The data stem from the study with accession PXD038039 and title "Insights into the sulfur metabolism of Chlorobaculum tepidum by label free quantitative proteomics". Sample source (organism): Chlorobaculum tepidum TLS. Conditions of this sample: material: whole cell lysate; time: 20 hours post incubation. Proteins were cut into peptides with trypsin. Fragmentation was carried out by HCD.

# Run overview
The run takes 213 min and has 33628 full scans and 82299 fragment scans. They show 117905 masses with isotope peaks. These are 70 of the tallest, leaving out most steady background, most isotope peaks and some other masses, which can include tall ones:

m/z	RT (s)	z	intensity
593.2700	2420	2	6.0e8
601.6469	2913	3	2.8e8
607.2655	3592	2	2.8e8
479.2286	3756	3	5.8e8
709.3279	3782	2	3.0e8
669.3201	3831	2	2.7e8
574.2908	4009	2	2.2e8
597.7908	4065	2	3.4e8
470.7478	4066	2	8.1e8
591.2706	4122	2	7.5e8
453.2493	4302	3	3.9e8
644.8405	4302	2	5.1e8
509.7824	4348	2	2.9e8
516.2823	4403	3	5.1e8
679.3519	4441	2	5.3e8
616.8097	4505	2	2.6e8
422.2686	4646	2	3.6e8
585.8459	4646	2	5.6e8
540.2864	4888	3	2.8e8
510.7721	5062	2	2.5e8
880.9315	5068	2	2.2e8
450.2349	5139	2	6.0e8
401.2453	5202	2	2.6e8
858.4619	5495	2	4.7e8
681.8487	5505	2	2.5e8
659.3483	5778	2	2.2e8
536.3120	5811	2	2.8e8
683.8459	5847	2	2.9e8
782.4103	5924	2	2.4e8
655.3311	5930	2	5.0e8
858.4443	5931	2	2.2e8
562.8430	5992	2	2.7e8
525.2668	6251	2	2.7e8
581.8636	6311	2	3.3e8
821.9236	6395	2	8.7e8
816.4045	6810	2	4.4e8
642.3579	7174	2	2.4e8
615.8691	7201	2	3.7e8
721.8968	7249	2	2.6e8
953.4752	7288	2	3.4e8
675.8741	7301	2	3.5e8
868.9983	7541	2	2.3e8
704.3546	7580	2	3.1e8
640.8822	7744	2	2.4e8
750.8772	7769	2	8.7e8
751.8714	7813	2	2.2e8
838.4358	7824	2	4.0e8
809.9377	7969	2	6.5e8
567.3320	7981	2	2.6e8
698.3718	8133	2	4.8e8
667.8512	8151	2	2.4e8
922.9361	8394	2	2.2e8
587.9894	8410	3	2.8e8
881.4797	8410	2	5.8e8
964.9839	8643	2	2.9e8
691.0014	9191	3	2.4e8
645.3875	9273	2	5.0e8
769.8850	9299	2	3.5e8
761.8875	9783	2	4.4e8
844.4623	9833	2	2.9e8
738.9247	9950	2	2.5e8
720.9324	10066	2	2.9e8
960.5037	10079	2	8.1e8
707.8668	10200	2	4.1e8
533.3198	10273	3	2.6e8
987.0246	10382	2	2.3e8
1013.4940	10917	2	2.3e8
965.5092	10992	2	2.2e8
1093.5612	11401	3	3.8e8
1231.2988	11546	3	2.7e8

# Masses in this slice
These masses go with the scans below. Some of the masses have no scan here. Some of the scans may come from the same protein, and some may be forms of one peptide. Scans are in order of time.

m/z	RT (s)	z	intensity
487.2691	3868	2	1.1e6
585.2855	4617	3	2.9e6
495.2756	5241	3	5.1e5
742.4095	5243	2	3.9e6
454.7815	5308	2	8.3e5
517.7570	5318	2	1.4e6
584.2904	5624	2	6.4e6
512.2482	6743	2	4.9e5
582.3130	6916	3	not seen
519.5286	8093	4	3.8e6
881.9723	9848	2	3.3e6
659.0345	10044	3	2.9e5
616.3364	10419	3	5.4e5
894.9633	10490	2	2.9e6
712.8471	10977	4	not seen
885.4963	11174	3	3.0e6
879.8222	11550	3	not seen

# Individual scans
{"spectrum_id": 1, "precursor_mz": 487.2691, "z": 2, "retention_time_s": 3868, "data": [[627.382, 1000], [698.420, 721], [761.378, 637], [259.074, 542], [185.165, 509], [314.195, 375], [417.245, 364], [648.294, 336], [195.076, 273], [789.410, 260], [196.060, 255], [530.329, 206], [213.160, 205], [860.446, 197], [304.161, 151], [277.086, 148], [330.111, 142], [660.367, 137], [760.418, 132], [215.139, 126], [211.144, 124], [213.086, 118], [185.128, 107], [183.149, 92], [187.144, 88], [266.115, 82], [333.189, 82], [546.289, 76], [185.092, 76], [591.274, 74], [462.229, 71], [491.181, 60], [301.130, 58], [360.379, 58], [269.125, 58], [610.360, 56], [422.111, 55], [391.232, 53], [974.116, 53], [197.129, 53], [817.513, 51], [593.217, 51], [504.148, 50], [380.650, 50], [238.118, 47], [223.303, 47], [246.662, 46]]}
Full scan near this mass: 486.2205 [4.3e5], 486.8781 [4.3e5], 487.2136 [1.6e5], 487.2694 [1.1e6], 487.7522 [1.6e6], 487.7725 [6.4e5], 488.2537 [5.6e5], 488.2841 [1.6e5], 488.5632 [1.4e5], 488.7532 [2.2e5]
Peak identities: 761.38 [y(7)], 185.17 [a(2)], 648.29 [y(6)], 213.16 [b(2)], 860.45 [y(8)], 333.19 [y(3)], 591.27 [y(5)], 462.23 [y(4)]
First choice: LVLGEESAR (confident, 99%)
Probably mixed in: EM[+15.9949]APLIER, 2+, precursor 487.75. Ions: 277.09 [b(2)], 304.16 [y(2)], 417.25 [y(3)], 530.33 [y(4)], 627.38 [y(5)], 698.42 [y(6)]

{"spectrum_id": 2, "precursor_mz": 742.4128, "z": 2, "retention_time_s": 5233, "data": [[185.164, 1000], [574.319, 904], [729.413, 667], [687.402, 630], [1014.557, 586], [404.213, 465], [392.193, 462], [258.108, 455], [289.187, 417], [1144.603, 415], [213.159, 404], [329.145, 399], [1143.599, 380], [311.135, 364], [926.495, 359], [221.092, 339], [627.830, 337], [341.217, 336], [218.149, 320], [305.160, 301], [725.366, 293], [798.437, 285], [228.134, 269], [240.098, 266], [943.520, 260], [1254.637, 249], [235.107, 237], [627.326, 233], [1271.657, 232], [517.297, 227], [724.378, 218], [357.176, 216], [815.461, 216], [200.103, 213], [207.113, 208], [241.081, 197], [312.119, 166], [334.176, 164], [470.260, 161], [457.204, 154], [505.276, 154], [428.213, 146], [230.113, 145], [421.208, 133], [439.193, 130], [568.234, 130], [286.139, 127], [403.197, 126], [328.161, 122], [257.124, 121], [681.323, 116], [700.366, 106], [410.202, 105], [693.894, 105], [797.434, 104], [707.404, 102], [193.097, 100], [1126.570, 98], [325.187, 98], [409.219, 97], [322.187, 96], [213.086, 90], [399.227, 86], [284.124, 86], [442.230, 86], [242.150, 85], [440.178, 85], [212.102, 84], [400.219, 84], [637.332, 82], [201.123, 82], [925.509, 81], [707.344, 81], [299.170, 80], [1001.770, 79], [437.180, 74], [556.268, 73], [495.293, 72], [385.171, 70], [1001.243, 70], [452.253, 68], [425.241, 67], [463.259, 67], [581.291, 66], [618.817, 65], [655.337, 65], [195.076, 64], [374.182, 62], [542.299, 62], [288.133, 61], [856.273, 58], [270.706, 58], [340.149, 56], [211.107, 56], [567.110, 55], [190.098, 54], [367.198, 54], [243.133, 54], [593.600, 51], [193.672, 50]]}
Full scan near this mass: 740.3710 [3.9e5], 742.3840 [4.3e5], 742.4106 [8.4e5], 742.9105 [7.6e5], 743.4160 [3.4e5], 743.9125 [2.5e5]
Peak identities: 185.16 [a(2)], 574.32 [y(6)], 687.40 [y(7)], 1014.56 [y(10)], 404.21 [y(4)], 258.11 [int. QE], 289.19 [y(3)], 1144.60 [y(11) 13C], 213.16 [b(2)], 329.15 [int. QEA], 1143.60 [y(11)], 311.14 [int. QEA-H2O], 926.50 [y(9)-NH3], 627.83 [y(12)-H2O++ 13C], 341.22 [b(3)], 218.15 [y(2)], 798.44 [y(8)-NH3], 228.13 [int. VQ], 240.10 [int. QE-H2O], 943.52 [y(9)], 1254.64 [y(12)-NH3], 627.33 [y(12)-H2O++], 1271.66 [y(12)], 517.30 [y(5)], 357.18 [int. VQE], 815.46 [y(8)], 200.10 [int. AQ], 470.26 [b(4)], 457.20 [int. QEAQ], 428.21 [int. VQEA], 230.11 [int. QE-CO], 286.14 [int. GID], 328.16 [int. AQQ], 257.12 [int. QQ], 1126.57 [y(11)-NH3], 399.23 [y(8)-H2O++], 242.15 [int. QL], 201.12 [y(2)-NH3], 925.51 [y(9)-H2O], 299.17 [int. QLG], 452.25 [b(4)-H2O], 463.26 [y(9)-H2O++]
First choice: IVQEAQQLGIDAAK (confident, 99%)

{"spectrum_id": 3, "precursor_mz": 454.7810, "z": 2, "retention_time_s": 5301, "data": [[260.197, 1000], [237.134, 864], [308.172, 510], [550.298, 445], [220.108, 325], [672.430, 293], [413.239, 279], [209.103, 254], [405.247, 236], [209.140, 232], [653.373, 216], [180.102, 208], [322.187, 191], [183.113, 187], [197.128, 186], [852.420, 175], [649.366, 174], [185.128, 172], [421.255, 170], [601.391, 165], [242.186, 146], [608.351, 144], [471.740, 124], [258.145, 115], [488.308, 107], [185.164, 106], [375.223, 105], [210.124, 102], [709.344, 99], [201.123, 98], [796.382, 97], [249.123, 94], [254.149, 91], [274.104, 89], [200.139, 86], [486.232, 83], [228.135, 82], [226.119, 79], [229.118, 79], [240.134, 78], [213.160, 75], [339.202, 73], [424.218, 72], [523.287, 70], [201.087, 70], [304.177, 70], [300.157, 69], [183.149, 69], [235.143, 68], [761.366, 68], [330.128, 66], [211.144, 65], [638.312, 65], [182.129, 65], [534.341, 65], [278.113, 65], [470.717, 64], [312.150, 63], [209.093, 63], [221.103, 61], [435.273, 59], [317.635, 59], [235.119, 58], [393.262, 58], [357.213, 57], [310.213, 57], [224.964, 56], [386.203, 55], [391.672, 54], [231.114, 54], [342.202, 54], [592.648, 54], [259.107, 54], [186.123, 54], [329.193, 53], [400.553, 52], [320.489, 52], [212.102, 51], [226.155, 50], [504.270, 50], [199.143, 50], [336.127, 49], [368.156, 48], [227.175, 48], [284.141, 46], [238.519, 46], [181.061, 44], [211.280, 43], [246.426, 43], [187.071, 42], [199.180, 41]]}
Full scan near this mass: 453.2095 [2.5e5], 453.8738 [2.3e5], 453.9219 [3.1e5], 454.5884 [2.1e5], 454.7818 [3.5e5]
Peak identities: 260.20 [y(2)], 237.13 [b(2)], 308.17 [b(3)], 672.43 [y(6)], 413.24 [int. AIID], 405.25 [y(7)++], 209.14 [a(2)], 322.19 [int. HAI], 649.37 [b(6)], 421.26 [b(4)], 601.39 [y(5)], 242.19 [y(2)-H2O], 488.31 [y(4)], 375.22 [y(3)], 534.34 [b(5)], 435.27 [int. HAII], 393.26 [a(4)], 357.21 [y(3)-H2O], 342.20 [int. IID]
First choice: VHAIIDIK (confident, 99%)

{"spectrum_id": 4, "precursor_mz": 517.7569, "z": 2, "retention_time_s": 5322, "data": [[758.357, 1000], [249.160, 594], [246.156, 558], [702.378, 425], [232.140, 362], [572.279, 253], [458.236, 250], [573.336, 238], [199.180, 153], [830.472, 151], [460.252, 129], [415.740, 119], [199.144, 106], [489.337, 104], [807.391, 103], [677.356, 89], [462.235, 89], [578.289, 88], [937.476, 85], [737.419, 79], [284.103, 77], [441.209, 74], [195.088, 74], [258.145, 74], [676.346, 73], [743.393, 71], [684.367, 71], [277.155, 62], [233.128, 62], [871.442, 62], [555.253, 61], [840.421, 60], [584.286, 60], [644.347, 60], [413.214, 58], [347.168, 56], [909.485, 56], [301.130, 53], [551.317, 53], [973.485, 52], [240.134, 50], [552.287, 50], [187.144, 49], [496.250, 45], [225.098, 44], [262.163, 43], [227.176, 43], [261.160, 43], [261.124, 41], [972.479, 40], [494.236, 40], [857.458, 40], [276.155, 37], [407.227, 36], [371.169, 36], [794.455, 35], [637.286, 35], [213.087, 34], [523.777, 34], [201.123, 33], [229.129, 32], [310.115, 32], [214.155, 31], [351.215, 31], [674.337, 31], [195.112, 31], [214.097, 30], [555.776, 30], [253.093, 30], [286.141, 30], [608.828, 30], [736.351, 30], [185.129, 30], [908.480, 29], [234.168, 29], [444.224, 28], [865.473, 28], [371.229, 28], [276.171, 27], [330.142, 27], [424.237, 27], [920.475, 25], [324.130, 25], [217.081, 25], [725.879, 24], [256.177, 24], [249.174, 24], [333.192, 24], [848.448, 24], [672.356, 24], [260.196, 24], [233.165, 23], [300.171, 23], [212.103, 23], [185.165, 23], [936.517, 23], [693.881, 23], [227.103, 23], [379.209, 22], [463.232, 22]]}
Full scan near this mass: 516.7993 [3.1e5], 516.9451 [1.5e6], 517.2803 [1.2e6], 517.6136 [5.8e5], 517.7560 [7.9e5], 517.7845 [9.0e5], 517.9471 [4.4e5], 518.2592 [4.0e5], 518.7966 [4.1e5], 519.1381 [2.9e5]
Peak identities: 758.36 [y(6)], 249.16 [a(2)], 246.16 [y(2)], 572.28 [y(5)], 458.24 [y(4)], 441.21 [y(4)-NH3], 277.16 [b(2)], 871.44 [y(7)], 555.25 [y(5)-NH3], 371.17 [y(6)-NH3++], 229.13 [y(2)-NH3], 463.23 [b(3)]
First choice: YIWNPDAR (confident, 99%)
Probably mixed in: GFKEIIDGR, 2+, precursor 517.78. Ions: 232.14 [y(2)], 333.19 [b(3)], 347.17 [y(3)], 460.25 [y(4)], 462.24 [b(4)], 573.34 [y(5)], 702.38 [y(6)], 830.47 [y(7)]

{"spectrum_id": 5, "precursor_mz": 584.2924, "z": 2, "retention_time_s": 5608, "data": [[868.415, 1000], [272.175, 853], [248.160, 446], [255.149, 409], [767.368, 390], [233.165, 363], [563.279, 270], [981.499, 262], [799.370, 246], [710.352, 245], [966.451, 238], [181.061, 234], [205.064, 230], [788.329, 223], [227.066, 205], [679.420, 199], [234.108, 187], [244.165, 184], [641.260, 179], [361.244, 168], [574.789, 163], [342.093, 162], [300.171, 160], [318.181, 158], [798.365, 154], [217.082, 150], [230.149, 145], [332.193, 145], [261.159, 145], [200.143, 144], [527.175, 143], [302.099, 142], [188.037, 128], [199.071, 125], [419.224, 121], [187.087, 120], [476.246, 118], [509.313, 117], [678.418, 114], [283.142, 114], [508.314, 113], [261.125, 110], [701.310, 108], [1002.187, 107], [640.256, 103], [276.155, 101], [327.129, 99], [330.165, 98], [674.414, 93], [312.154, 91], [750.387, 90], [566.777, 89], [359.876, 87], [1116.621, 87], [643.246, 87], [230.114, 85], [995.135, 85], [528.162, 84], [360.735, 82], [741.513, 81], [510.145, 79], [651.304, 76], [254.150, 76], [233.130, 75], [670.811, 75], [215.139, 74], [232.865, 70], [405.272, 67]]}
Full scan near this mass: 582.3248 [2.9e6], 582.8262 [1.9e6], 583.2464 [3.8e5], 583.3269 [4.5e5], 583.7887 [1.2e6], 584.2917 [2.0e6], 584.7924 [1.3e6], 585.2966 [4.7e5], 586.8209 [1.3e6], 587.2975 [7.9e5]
Peak identities: 868.42 [y(9)], 272.18 [a(2)], 767.37 [y(8)], 563.28 [y(6)], 981.50 [y(10)], 710.35 [y(7)], 300.17 [b(2)], 332.19 [y(3)], 419.22 [y(4)], 476.25 [y(5)], 230.11 [y(5)-NH3++]
First choice: WLTGFSGSNAK (confident, 99%)

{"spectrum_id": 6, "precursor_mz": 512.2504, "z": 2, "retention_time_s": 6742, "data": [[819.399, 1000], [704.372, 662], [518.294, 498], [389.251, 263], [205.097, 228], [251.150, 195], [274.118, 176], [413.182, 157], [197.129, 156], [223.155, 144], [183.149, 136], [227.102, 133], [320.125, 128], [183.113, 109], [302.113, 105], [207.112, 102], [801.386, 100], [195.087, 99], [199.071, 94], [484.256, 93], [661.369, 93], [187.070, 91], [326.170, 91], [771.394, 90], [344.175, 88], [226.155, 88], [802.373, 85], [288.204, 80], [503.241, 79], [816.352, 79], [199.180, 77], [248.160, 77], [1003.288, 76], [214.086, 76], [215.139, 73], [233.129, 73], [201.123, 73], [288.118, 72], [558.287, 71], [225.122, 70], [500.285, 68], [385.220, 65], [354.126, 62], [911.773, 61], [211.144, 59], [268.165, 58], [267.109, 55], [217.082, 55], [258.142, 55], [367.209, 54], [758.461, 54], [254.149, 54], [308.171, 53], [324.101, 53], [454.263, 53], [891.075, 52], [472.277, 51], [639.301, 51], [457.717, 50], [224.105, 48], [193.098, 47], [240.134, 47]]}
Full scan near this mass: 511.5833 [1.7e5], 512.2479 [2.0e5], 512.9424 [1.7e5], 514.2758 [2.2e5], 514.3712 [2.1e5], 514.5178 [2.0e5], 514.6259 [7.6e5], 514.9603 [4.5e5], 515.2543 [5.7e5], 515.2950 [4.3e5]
Peak identities: 819.40 [y(6)], 704.37 [y(5)], 518.29 [y(4)], 389.25 [y(3)], 205.10 [b(2)], 197.13 [int. TI-H2O], 320.13 [b(3)], 302.11 [b(3)-H2O], 801.39 [y(6)-H2O], 344.18 [y(5)-NH3++], 802.37 [y(6)-NH3], 288.20 [y(2)], 503.24 [parent-H2O++], 215.14 [int. TI], 500.29 [y(4)-H2O]
First choice: GFDWETIR (confident, 99%)

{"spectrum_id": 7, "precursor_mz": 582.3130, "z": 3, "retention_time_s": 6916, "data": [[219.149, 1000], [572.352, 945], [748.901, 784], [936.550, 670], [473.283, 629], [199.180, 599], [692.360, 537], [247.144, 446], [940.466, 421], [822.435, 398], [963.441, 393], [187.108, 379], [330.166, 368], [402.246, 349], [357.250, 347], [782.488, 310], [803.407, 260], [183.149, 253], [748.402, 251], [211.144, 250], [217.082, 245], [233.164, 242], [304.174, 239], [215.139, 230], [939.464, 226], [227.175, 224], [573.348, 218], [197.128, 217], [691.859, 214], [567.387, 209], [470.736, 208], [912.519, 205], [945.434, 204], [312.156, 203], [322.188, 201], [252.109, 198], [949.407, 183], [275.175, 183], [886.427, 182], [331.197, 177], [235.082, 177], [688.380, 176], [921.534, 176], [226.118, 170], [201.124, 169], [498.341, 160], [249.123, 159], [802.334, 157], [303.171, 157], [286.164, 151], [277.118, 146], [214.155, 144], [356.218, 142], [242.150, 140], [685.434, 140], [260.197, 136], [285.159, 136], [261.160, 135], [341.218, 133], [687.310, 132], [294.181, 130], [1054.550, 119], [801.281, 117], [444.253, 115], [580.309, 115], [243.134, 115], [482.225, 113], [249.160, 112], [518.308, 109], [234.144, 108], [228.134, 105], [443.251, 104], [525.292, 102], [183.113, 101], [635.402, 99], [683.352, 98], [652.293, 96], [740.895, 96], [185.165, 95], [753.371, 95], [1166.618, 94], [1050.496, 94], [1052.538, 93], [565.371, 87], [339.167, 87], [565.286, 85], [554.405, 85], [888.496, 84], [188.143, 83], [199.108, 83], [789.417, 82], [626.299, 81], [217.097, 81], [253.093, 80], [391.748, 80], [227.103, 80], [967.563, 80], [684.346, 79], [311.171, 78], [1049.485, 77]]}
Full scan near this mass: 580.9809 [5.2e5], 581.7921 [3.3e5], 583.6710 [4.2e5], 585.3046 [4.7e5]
Peak identities: 572.35 [y(6)], 473.28 [y(5)], 963.44 [b(9)], 402.25 [y(4)], 782.49 [y(8)], 945.43 [b(9)-H2O], 214.16 [a(3)], 242.15 [b(3)], 685.43 [y(7)], 482.23 [b(9)++], 391.75 [y(8)++]
First choice: LGAEKDSFDPIVAGGIR (fairly confident, 90%)

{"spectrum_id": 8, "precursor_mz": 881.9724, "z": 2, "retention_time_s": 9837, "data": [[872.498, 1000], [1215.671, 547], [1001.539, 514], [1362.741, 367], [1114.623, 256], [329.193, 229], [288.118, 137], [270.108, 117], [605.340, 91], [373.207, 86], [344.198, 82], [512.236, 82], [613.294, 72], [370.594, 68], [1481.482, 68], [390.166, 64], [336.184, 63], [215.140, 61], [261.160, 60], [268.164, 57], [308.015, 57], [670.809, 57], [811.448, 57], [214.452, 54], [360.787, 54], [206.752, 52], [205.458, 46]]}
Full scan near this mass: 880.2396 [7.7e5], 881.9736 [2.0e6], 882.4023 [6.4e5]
Peak identities: 872.50 [y(8)], 1215.67 [y(11)], 1001.54 [y(9)], 1362.74 [y(12)], 1114.62 [y(10)], 329.19 [y(3)], 288.12 [b(3)], 270.11 [b(3)-H2O], 605.34 [y(5)], 215.14 [int. TL], 261.16 [int. LF], 268.16 [int. PGI]
First choice: EGTLFTIEPGIYLPGR (confident, 99%)

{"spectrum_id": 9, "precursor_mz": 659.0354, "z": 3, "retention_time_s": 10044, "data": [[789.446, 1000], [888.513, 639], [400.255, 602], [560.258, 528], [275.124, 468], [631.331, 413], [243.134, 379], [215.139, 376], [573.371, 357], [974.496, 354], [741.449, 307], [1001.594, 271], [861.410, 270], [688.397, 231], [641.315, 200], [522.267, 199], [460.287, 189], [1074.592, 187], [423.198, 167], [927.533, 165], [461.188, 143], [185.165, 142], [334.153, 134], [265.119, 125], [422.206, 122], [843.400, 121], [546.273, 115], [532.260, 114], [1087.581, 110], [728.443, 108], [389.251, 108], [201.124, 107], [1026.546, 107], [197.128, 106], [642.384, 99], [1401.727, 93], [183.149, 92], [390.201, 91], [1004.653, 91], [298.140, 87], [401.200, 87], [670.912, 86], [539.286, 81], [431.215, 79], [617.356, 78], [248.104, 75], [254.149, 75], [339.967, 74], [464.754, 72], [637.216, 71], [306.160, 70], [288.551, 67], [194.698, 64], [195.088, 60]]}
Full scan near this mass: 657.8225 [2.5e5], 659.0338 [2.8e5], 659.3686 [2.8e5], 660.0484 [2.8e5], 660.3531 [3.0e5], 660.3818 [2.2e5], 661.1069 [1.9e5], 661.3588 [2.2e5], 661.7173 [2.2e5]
Peak identities: 789.45 [y(7)], 888.51 [y(8)], 573.37 [y(5)], 974.50 [b(10)], 1001.59 [y(9)], 861.41 [b(9)], 688.40 [y(6)], 460.29 [y(4)], 422.21 [b(9)-H2O++], 843.40 [b(9)-H2O], 546.27 [b(6)], 1087.58 [b(11)], 389.25 [y(3)], 401.20 [int. TDLA], 431.22 [b(9)++]
First choice: KM[+15.9949]AAAGLDSLLVTDLATIR (confident, 99%)

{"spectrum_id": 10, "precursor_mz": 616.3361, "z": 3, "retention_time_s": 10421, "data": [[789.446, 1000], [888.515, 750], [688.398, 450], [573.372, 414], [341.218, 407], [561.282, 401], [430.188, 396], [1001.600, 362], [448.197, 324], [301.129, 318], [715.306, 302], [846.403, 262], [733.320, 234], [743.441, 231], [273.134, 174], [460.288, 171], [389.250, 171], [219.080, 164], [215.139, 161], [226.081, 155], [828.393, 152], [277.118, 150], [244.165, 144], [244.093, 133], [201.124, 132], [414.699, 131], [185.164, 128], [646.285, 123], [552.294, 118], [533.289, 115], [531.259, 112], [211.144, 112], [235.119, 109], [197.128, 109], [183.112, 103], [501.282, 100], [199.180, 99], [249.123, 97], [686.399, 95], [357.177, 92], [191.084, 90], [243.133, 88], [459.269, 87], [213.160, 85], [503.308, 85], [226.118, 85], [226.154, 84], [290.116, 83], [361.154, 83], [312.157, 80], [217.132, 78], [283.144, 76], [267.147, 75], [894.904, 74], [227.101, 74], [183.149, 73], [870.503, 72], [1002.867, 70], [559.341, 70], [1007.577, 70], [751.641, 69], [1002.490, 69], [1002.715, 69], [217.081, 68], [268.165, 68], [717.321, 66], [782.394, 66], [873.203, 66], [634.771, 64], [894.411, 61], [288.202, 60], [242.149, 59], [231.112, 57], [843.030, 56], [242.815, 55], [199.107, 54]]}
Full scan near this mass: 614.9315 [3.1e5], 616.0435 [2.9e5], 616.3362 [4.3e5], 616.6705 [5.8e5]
Relative to scan 9, this peptide measures about 128.10 Da lighter. Recurring here: scan 9's y(3), y(4), y(5), y(6), y(7), y(8) and y(9). Shifted by that mass: scan 9's b(9) to 733.32 (b(8) here), b(10) to 846.40 (b(9) here).
Peak identities: 789.45 [y(7)], 888.52 [y(8)], 688.40 [y(6)], 573.37 [y(5)], 1001.60 [y(9)], 715.31 [b(8)-H2O], 846.40 [b(9)], 733.32 [b(8)], 460.29 [y(4)], 389.25 [y(3)], 219.08 [b(2)], 215.14 [int. TI], 828.39 [b(9)-H2O], 201.12 [int. SL], 185.16 [int. LV-CO], 646.29 [b(7)], 531.26 [b(6)], 197.13 [int. TI-H2O], 183.11 [int. SL-H2O], 357.18 [int. AGLD], 191.08 [a(2)], 213.16 [int. LV], 226.12 [b(3)-CH4SO], 290.12 [b(3)], 361.15 [b(4)], 870.50 [y(8)-H2O], 217.08 [int. TD], 288.20 [y(2)], 242.15 [int. AGL]
First choice: M[+15.9949]AAAGLDSLLVTDLATIR (confident, 99%)

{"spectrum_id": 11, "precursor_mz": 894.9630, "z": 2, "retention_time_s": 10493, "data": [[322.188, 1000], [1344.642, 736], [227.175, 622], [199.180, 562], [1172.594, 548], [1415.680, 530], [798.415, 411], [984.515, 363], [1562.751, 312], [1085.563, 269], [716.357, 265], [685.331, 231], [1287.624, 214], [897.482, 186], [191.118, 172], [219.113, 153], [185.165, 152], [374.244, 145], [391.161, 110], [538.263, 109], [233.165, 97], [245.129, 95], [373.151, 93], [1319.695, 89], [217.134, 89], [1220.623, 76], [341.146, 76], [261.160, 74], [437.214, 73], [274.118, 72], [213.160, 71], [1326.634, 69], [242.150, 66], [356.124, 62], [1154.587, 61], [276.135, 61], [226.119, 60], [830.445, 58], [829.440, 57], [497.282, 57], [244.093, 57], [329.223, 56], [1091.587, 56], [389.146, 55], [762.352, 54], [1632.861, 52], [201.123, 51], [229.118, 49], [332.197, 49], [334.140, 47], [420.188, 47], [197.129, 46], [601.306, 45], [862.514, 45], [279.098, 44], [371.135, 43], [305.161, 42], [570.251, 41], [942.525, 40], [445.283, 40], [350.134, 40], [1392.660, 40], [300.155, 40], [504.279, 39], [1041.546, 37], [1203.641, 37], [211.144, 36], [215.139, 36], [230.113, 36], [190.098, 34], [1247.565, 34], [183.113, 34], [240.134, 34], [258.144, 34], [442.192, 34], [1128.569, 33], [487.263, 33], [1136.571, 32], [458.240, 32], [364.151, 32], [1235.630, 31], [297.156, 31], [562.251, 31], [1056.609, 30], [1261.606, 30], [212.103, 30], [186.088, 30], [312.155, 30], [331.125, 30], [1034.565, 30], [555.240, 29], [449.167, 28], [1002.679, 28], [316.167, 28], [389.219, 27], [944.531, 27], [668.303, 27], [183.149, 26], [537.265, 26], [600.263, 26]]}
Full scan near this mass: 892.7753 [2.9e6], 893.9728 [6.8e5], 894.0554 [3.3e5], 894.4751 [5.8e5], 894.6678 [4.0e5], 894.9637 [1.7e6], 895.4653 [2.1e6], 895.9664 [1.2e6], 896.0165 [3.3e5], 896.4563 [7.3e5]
Peak identities: 322.19 [y(2)], 1344.64 [y(12)], 227.18 [b(2)], 199.18 [a(2)], 1172.59 [y(10)], 1415.68 [y(13)], 798.42 [y(6)], 984.52 [y(8)], 1562.75 [y(14)], 1085.56 [y(9)], 685.33 [y(5)], 1287.62 [y(11)], 897.48 [y(7)], 191.12 [int. FA-CO], 219.11 [int. FA], 185.17 [int. VL-CO], 374.24 [b(3)], 391.16 [int. FAGD], 538.26 [y(4)], 233.17 [int. LF-CO], 261.16 [int. LF], 437.21 [y(3)], 213.16 [int. VL], 1326.63 [y(12)-H2O], 1154.59 [y(10)-H2O], 276.14 [int. FAG], 244.09 [int. AGD], 332.20 [int. LFA], 420.19 [y(3)-NH3], 305.16 [y(2)-NH3], 445.28 [b(4)], 364.15 [int. FTD], 331.13 [int. AGDS], 389.22 [int. LFAG], 668.30 [y(5)-NH3]
First choice: LLFAGDSTSVLFTDFR (confident, 99%)

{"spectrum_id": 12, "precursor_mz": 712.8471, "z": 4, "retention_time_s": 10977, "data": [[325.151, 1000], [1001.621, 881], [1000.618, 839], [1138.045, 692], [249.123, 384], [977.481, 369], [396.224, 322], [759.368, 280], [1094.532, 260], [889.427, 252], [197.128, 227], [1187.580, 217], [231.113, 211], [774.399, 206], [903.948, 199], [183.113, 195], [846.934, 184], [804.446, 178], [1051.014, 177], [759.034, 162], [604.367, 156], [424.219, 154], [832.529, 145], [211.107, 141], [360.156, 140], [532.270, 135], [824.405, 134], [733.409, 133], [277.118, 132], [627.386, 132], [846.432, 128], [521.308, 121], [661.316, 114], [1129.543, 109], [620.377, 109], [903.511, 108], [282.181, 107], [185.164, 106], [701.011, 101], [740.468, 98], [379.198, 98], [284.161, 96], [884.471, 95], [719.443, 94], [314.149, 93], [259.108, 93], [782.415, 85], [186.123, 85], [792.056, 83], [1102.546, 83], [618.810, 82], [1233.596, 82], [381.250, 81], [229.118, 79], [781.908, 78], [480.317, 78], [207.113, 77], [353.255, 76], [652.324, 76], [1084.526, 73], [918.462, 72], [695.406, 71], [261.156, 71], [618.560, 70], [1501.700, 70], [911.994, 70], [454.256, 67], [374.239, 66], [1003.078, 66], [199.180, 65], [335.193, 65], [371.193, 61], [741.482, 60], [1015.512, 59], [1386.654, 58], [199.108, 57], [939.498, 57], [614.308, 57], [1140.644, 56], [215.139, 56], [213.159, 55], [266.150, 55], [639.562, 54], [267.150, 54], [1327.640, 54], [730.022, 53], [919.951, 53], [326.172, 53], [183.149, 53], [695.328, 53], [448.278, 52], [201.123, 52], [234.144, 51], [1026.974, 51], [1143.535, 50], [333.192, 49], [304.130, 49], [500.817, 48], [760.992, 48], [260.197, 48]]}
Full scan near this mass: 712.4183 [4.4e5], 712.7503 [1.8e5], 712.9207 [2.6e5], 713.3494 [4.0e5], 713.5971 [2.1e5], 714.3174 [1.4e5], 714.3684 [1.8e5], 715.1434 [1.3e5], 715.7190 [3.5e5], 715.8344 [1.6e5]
Peak identities: 1138.05 [y(18)++], 249.12 [a(2)], 977.48 [y(15)++], 759.37 [y(18)+++ 13C], 1094.53 [b(18)++], 889.43 [y(7)], 1187.58 [y(19)++], 774.40 [y(6)], 903.95 [y(14)++], 846.93 [y(13)++ 13C], 1051.01 [y(16)++], 759.03 [y(18)+++], 360.16 [b(3)-H2O], 532.27 [y(4)], 824.41 [y(20)+++], 277.12 [b(2)], 846.43 [y(13)++], 661.32 [b(6)], 701.01 [y(16)+++], 284.16 [int. PVS], 259.11 [b(2)-H2O], 782.42 [y(12)++ 13C], 792.06 [y(19)+++], 618.81 [y(20)++++ 13C], 781.91 [y(12)++], 618.56 [y(20)++++], 371.19 [int. PVSS], 266.15 [int. PVS-H2O], 730.02 [b(18)+++]
First choice: EFTPVSSFFDEFREIKDIEELDR (confident, 99%)
Probably mixed in: KLDEVIGEMSMVAEGVLTSK, 3+, precursor 712.70. Ions: 234.14 [y(2)], 335.19 [y(3)], 448.28 [y(4)], 604.37 [y(6)], 733.41 [y(7)], 804.45 [y(8)], 884.47 [b(8)], 903.51 [y(9)], 1015.51 [b(9)], 1102.55 [b(10)]

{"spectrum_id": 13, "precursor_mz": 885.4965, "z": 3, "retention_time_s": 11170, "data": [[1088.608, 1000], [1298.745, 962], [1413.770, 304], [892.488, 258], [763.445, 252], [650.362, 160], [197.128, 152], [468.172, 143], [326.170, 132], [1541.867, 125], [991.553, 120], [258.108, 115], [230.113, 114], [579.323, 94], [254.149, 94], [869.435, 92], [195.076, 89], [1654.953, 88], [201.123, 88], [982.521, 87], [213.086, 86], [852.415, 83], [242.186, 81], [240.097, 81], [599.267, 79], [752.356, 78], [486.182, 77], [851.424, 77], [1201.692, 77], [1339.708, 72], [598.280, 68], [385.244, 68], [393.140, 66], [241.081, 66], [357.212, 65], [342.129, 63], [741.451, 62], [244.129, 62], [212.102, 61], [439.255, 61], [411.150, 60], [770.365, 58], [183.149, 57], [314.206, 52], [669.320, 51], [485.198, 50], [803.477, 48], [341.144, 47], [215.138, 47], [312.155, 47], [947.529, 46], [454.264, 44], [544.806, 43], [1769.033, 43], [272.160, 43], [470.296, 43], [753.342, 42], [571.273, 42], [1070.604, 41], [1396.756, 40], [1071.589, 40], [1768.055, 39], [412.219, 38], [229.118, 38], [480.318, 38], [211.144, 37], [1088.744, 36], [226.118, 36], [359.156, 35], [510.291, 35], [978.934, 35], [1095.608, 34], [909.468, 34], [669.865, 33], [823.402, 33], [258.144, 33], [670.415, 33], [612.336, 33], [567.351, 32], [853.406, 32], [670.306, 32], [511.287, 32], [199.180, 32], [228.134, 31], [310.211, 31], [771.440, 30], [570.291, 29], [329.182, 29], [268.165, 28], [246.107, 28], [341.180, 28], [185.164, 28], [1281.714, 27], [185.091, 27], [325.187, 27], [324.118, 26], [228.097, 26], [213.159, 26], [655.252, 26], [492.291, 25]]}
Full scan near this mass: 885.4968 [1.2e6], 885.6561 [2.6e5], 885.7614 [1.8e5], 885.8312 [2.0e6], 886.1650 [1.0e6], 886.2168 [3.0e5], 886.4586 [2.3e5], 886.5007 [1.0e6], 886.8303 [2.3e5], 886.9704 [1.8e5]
Peak identities: 1088.61 [y(10)], 1298.75 [y(12)], 1413.77 [y(13)], 892.49 [y(8)], 763.45 [y(7)], 650.36 [y(6)], 197.13 [int. PV], 326.17 [int. DPL], 1541.87 [y(14)], 991.55 [y(9)], 258.11 [b(2)], 230.11 [a(2)], 579.32 [y(5)], 254.15 [int. ATV-H2O], 869.44 [b(9)-H2O], 1654.95 [y(15)], 201.12 [int. TV], 982.52 [b(10)-H2O], 213.09 [int. DP], 242.19 [int. LK], 240.10 [b(2)-H2O], 599.27 [b(6)-NH3], 486.18 [b(5)-NH3], 1201.69 [y(11)], 1339.71 [b(13)-NH3], 598.28 [b(6)-H2O], 385.24 [int. IATV], 241.08 [b(2)-NH3], 357.21 [int. LKD], 342.13 [b(3)-NH3], 244.13 [int. KD], 439.26 [int. LPVE], 770.37 [b(8)-H2O], 183.15 [int. PL-CO], 314.21 [int. TVI], 669.32 [b(7)-H2O], 485.20 [b(5)-H2O], 341.14 [b(3)-H2O], 454.26 [int. LKDP], 544.81 [y(10)++], 272.16 [int. ATV], 470.30 [int. ILKD], 1070.60 [y(10)-H2O], 1396.76 [y(13)-NH3], 1071.59 [y(10)-NH3], 229.12 [int. VE], 211.14 [int. PL], 359.16 [b(3)], 510.29 [int. PVELA], 1095.61 [b(11)-H2O], 669.87 [b(13)-H2O++], 258.14 [int. SGI], 670.31 [b(7)-NH3], 310.21 [int. LPV], 771.44 [y(14)++], 329.18 [int. SGIA], 246.11 [int. TSG], 341.18 [int. KDP], 185.16 [int. VI-CO], 1281.71 [y(12)-NH3], 185.09 [int. DP-CO], 228.10 [int. TSG-H2O], 213.16 [int. VI], 492.29 [y(4)]
First choice: QETSGIATVILKDPLPVELASGLFR (confident, 99%)

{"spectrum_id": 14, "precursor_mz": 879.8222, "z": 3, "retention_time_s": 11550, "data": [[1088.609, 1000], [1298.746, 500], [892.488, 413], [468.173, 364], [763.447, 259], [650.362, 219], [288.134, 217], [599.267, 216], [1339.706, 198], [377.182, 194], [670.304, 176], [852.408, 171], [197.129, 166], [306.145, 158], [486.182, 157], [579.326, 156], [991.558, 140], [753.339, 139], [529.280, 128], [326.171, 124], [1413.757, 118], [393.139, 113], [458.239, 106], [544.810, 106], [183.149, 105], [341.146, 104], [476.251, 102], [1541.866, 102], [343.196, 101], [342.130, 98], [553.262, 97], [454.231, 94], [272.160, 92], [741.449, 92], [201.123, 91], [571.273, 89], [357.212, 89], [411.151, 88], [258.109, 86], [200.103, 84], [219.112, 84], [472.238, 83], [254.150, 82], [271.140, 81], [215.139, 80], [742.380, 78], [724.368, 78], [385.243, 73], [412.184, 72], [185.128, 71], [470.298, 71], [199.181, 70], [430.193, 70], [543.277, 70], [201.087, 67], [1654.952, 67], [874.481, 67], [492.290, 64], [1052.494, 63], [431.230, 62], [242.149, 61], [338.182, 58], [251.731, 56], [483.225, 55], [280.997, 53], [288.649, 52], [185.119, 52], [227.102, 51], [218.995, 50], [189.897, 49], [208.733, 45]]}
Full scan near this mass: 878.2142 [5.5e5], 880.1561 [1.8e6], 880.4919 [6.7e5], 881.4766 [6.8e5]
Relative to scan 13, this peptide measures about 17.02 Da lighter. The peaks in common include scan 13's y(7), y(8), y(9), y(10), y(10)++, y(12), y(14) and y(15). Shifted by that mass: that scan's b(3) to 342.13.
Peak identities: 1088.61 [y(10)], 1298.75 [y(12)], 892.49 [y(8)], 468.17 [b(5)-H2O], 763.45 [y(7)], 650.36 [y(6)], 599.27 [b(6)], 1339.71 [b(13)], 670.30 [b(7)], 852.41 [b(9)-H2O], 197.13 [int. PV], 486.18 [b(5)], 579.33 [y(5)], 991.56 [y(9)], 753.34 [b(8)-H2O], 326.17 [int. DPL], 544.81 [y(10)++], 1541.87 [y(14)], 343.20 [int. GIAT], 342.13 [b(3)], 272.16 [int. ATV], 201.12 [int. TV], 571.27 [a(6)], 357.21 [int. LKD], 411.15 [b(4)-H2O], 254.15 [int. ATV-H2O], 385.24 [int. IATV], 185.13 [int. IA], 470.30 [int. ILKD], 1654.95 [y(15)], 874.48 [y(8)-H2O], 492.29 [y(4)], 242.15 [int. GIA]
First choice: [-17.0265]-QETSGIATVILKDPLPVELASGLFR (confident, 99%)

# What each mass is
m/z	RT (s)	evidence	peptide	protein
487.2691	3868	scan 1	LVLGEESAR	recX
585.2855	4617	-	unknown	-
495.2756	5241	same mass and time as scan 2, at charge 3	IVQEAQQLGIDAAK	pepP
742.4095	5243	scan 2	IVQEAQQLGIDAAK	pepP
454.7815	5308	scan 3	VHAIIDIK	queE
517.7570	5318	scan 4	YIWNPDAR	queE
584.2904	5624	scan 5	WLTGFSGSNAK	pepP
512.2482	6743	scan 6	GFDWETIR	recX
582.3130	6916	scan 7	LGAEKDSFDPIVAGGIR	pepP
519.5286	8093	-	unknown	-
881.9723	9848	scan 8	EGTLFTIEPGIYLPGR	pepP
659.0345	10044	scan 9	KM[+15.9949]AAAGLDSLLVTDLATIR	pepP
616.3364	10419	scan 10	M[+15.9949]AAAGLDSLLVTDLATIR	pepP
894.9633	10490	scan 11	LLFAGDSTSVLFTDFR	pepP
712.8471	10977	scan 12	EFTPVSSFFDEFREIKDIEELDR	pepP
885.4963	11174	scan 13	QETSGIATVILKDPLPVELASGLFR	pepP
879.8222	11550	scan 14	[-17.0265]-QETSGIATVILKDPLPVELASGLFR	pepP

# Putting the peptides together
- Scans 1 and 6: 2 peptides of Regulatory protein RecX (recX, Q8KBK8). These scans cover residues 135-142 and 147-155 of its 160 residues.
- Scans 2, 5, 7, 8, 9, 10, 11, 12, 13 and 14: 9 peptides of Aminopeptidase P (pepP, Q8KC18). These scans cover residues 20-65, 72-96, 124-146, 185-201, 254-267 and 320-335 of its 364 residues.
- Scans 3 and 4: 2 peptides of 7-carboxy-7-deazaguanine synthase (queE, Q8KFK8). These scans cover residues 115-122 and 211-218 of its 220 residues.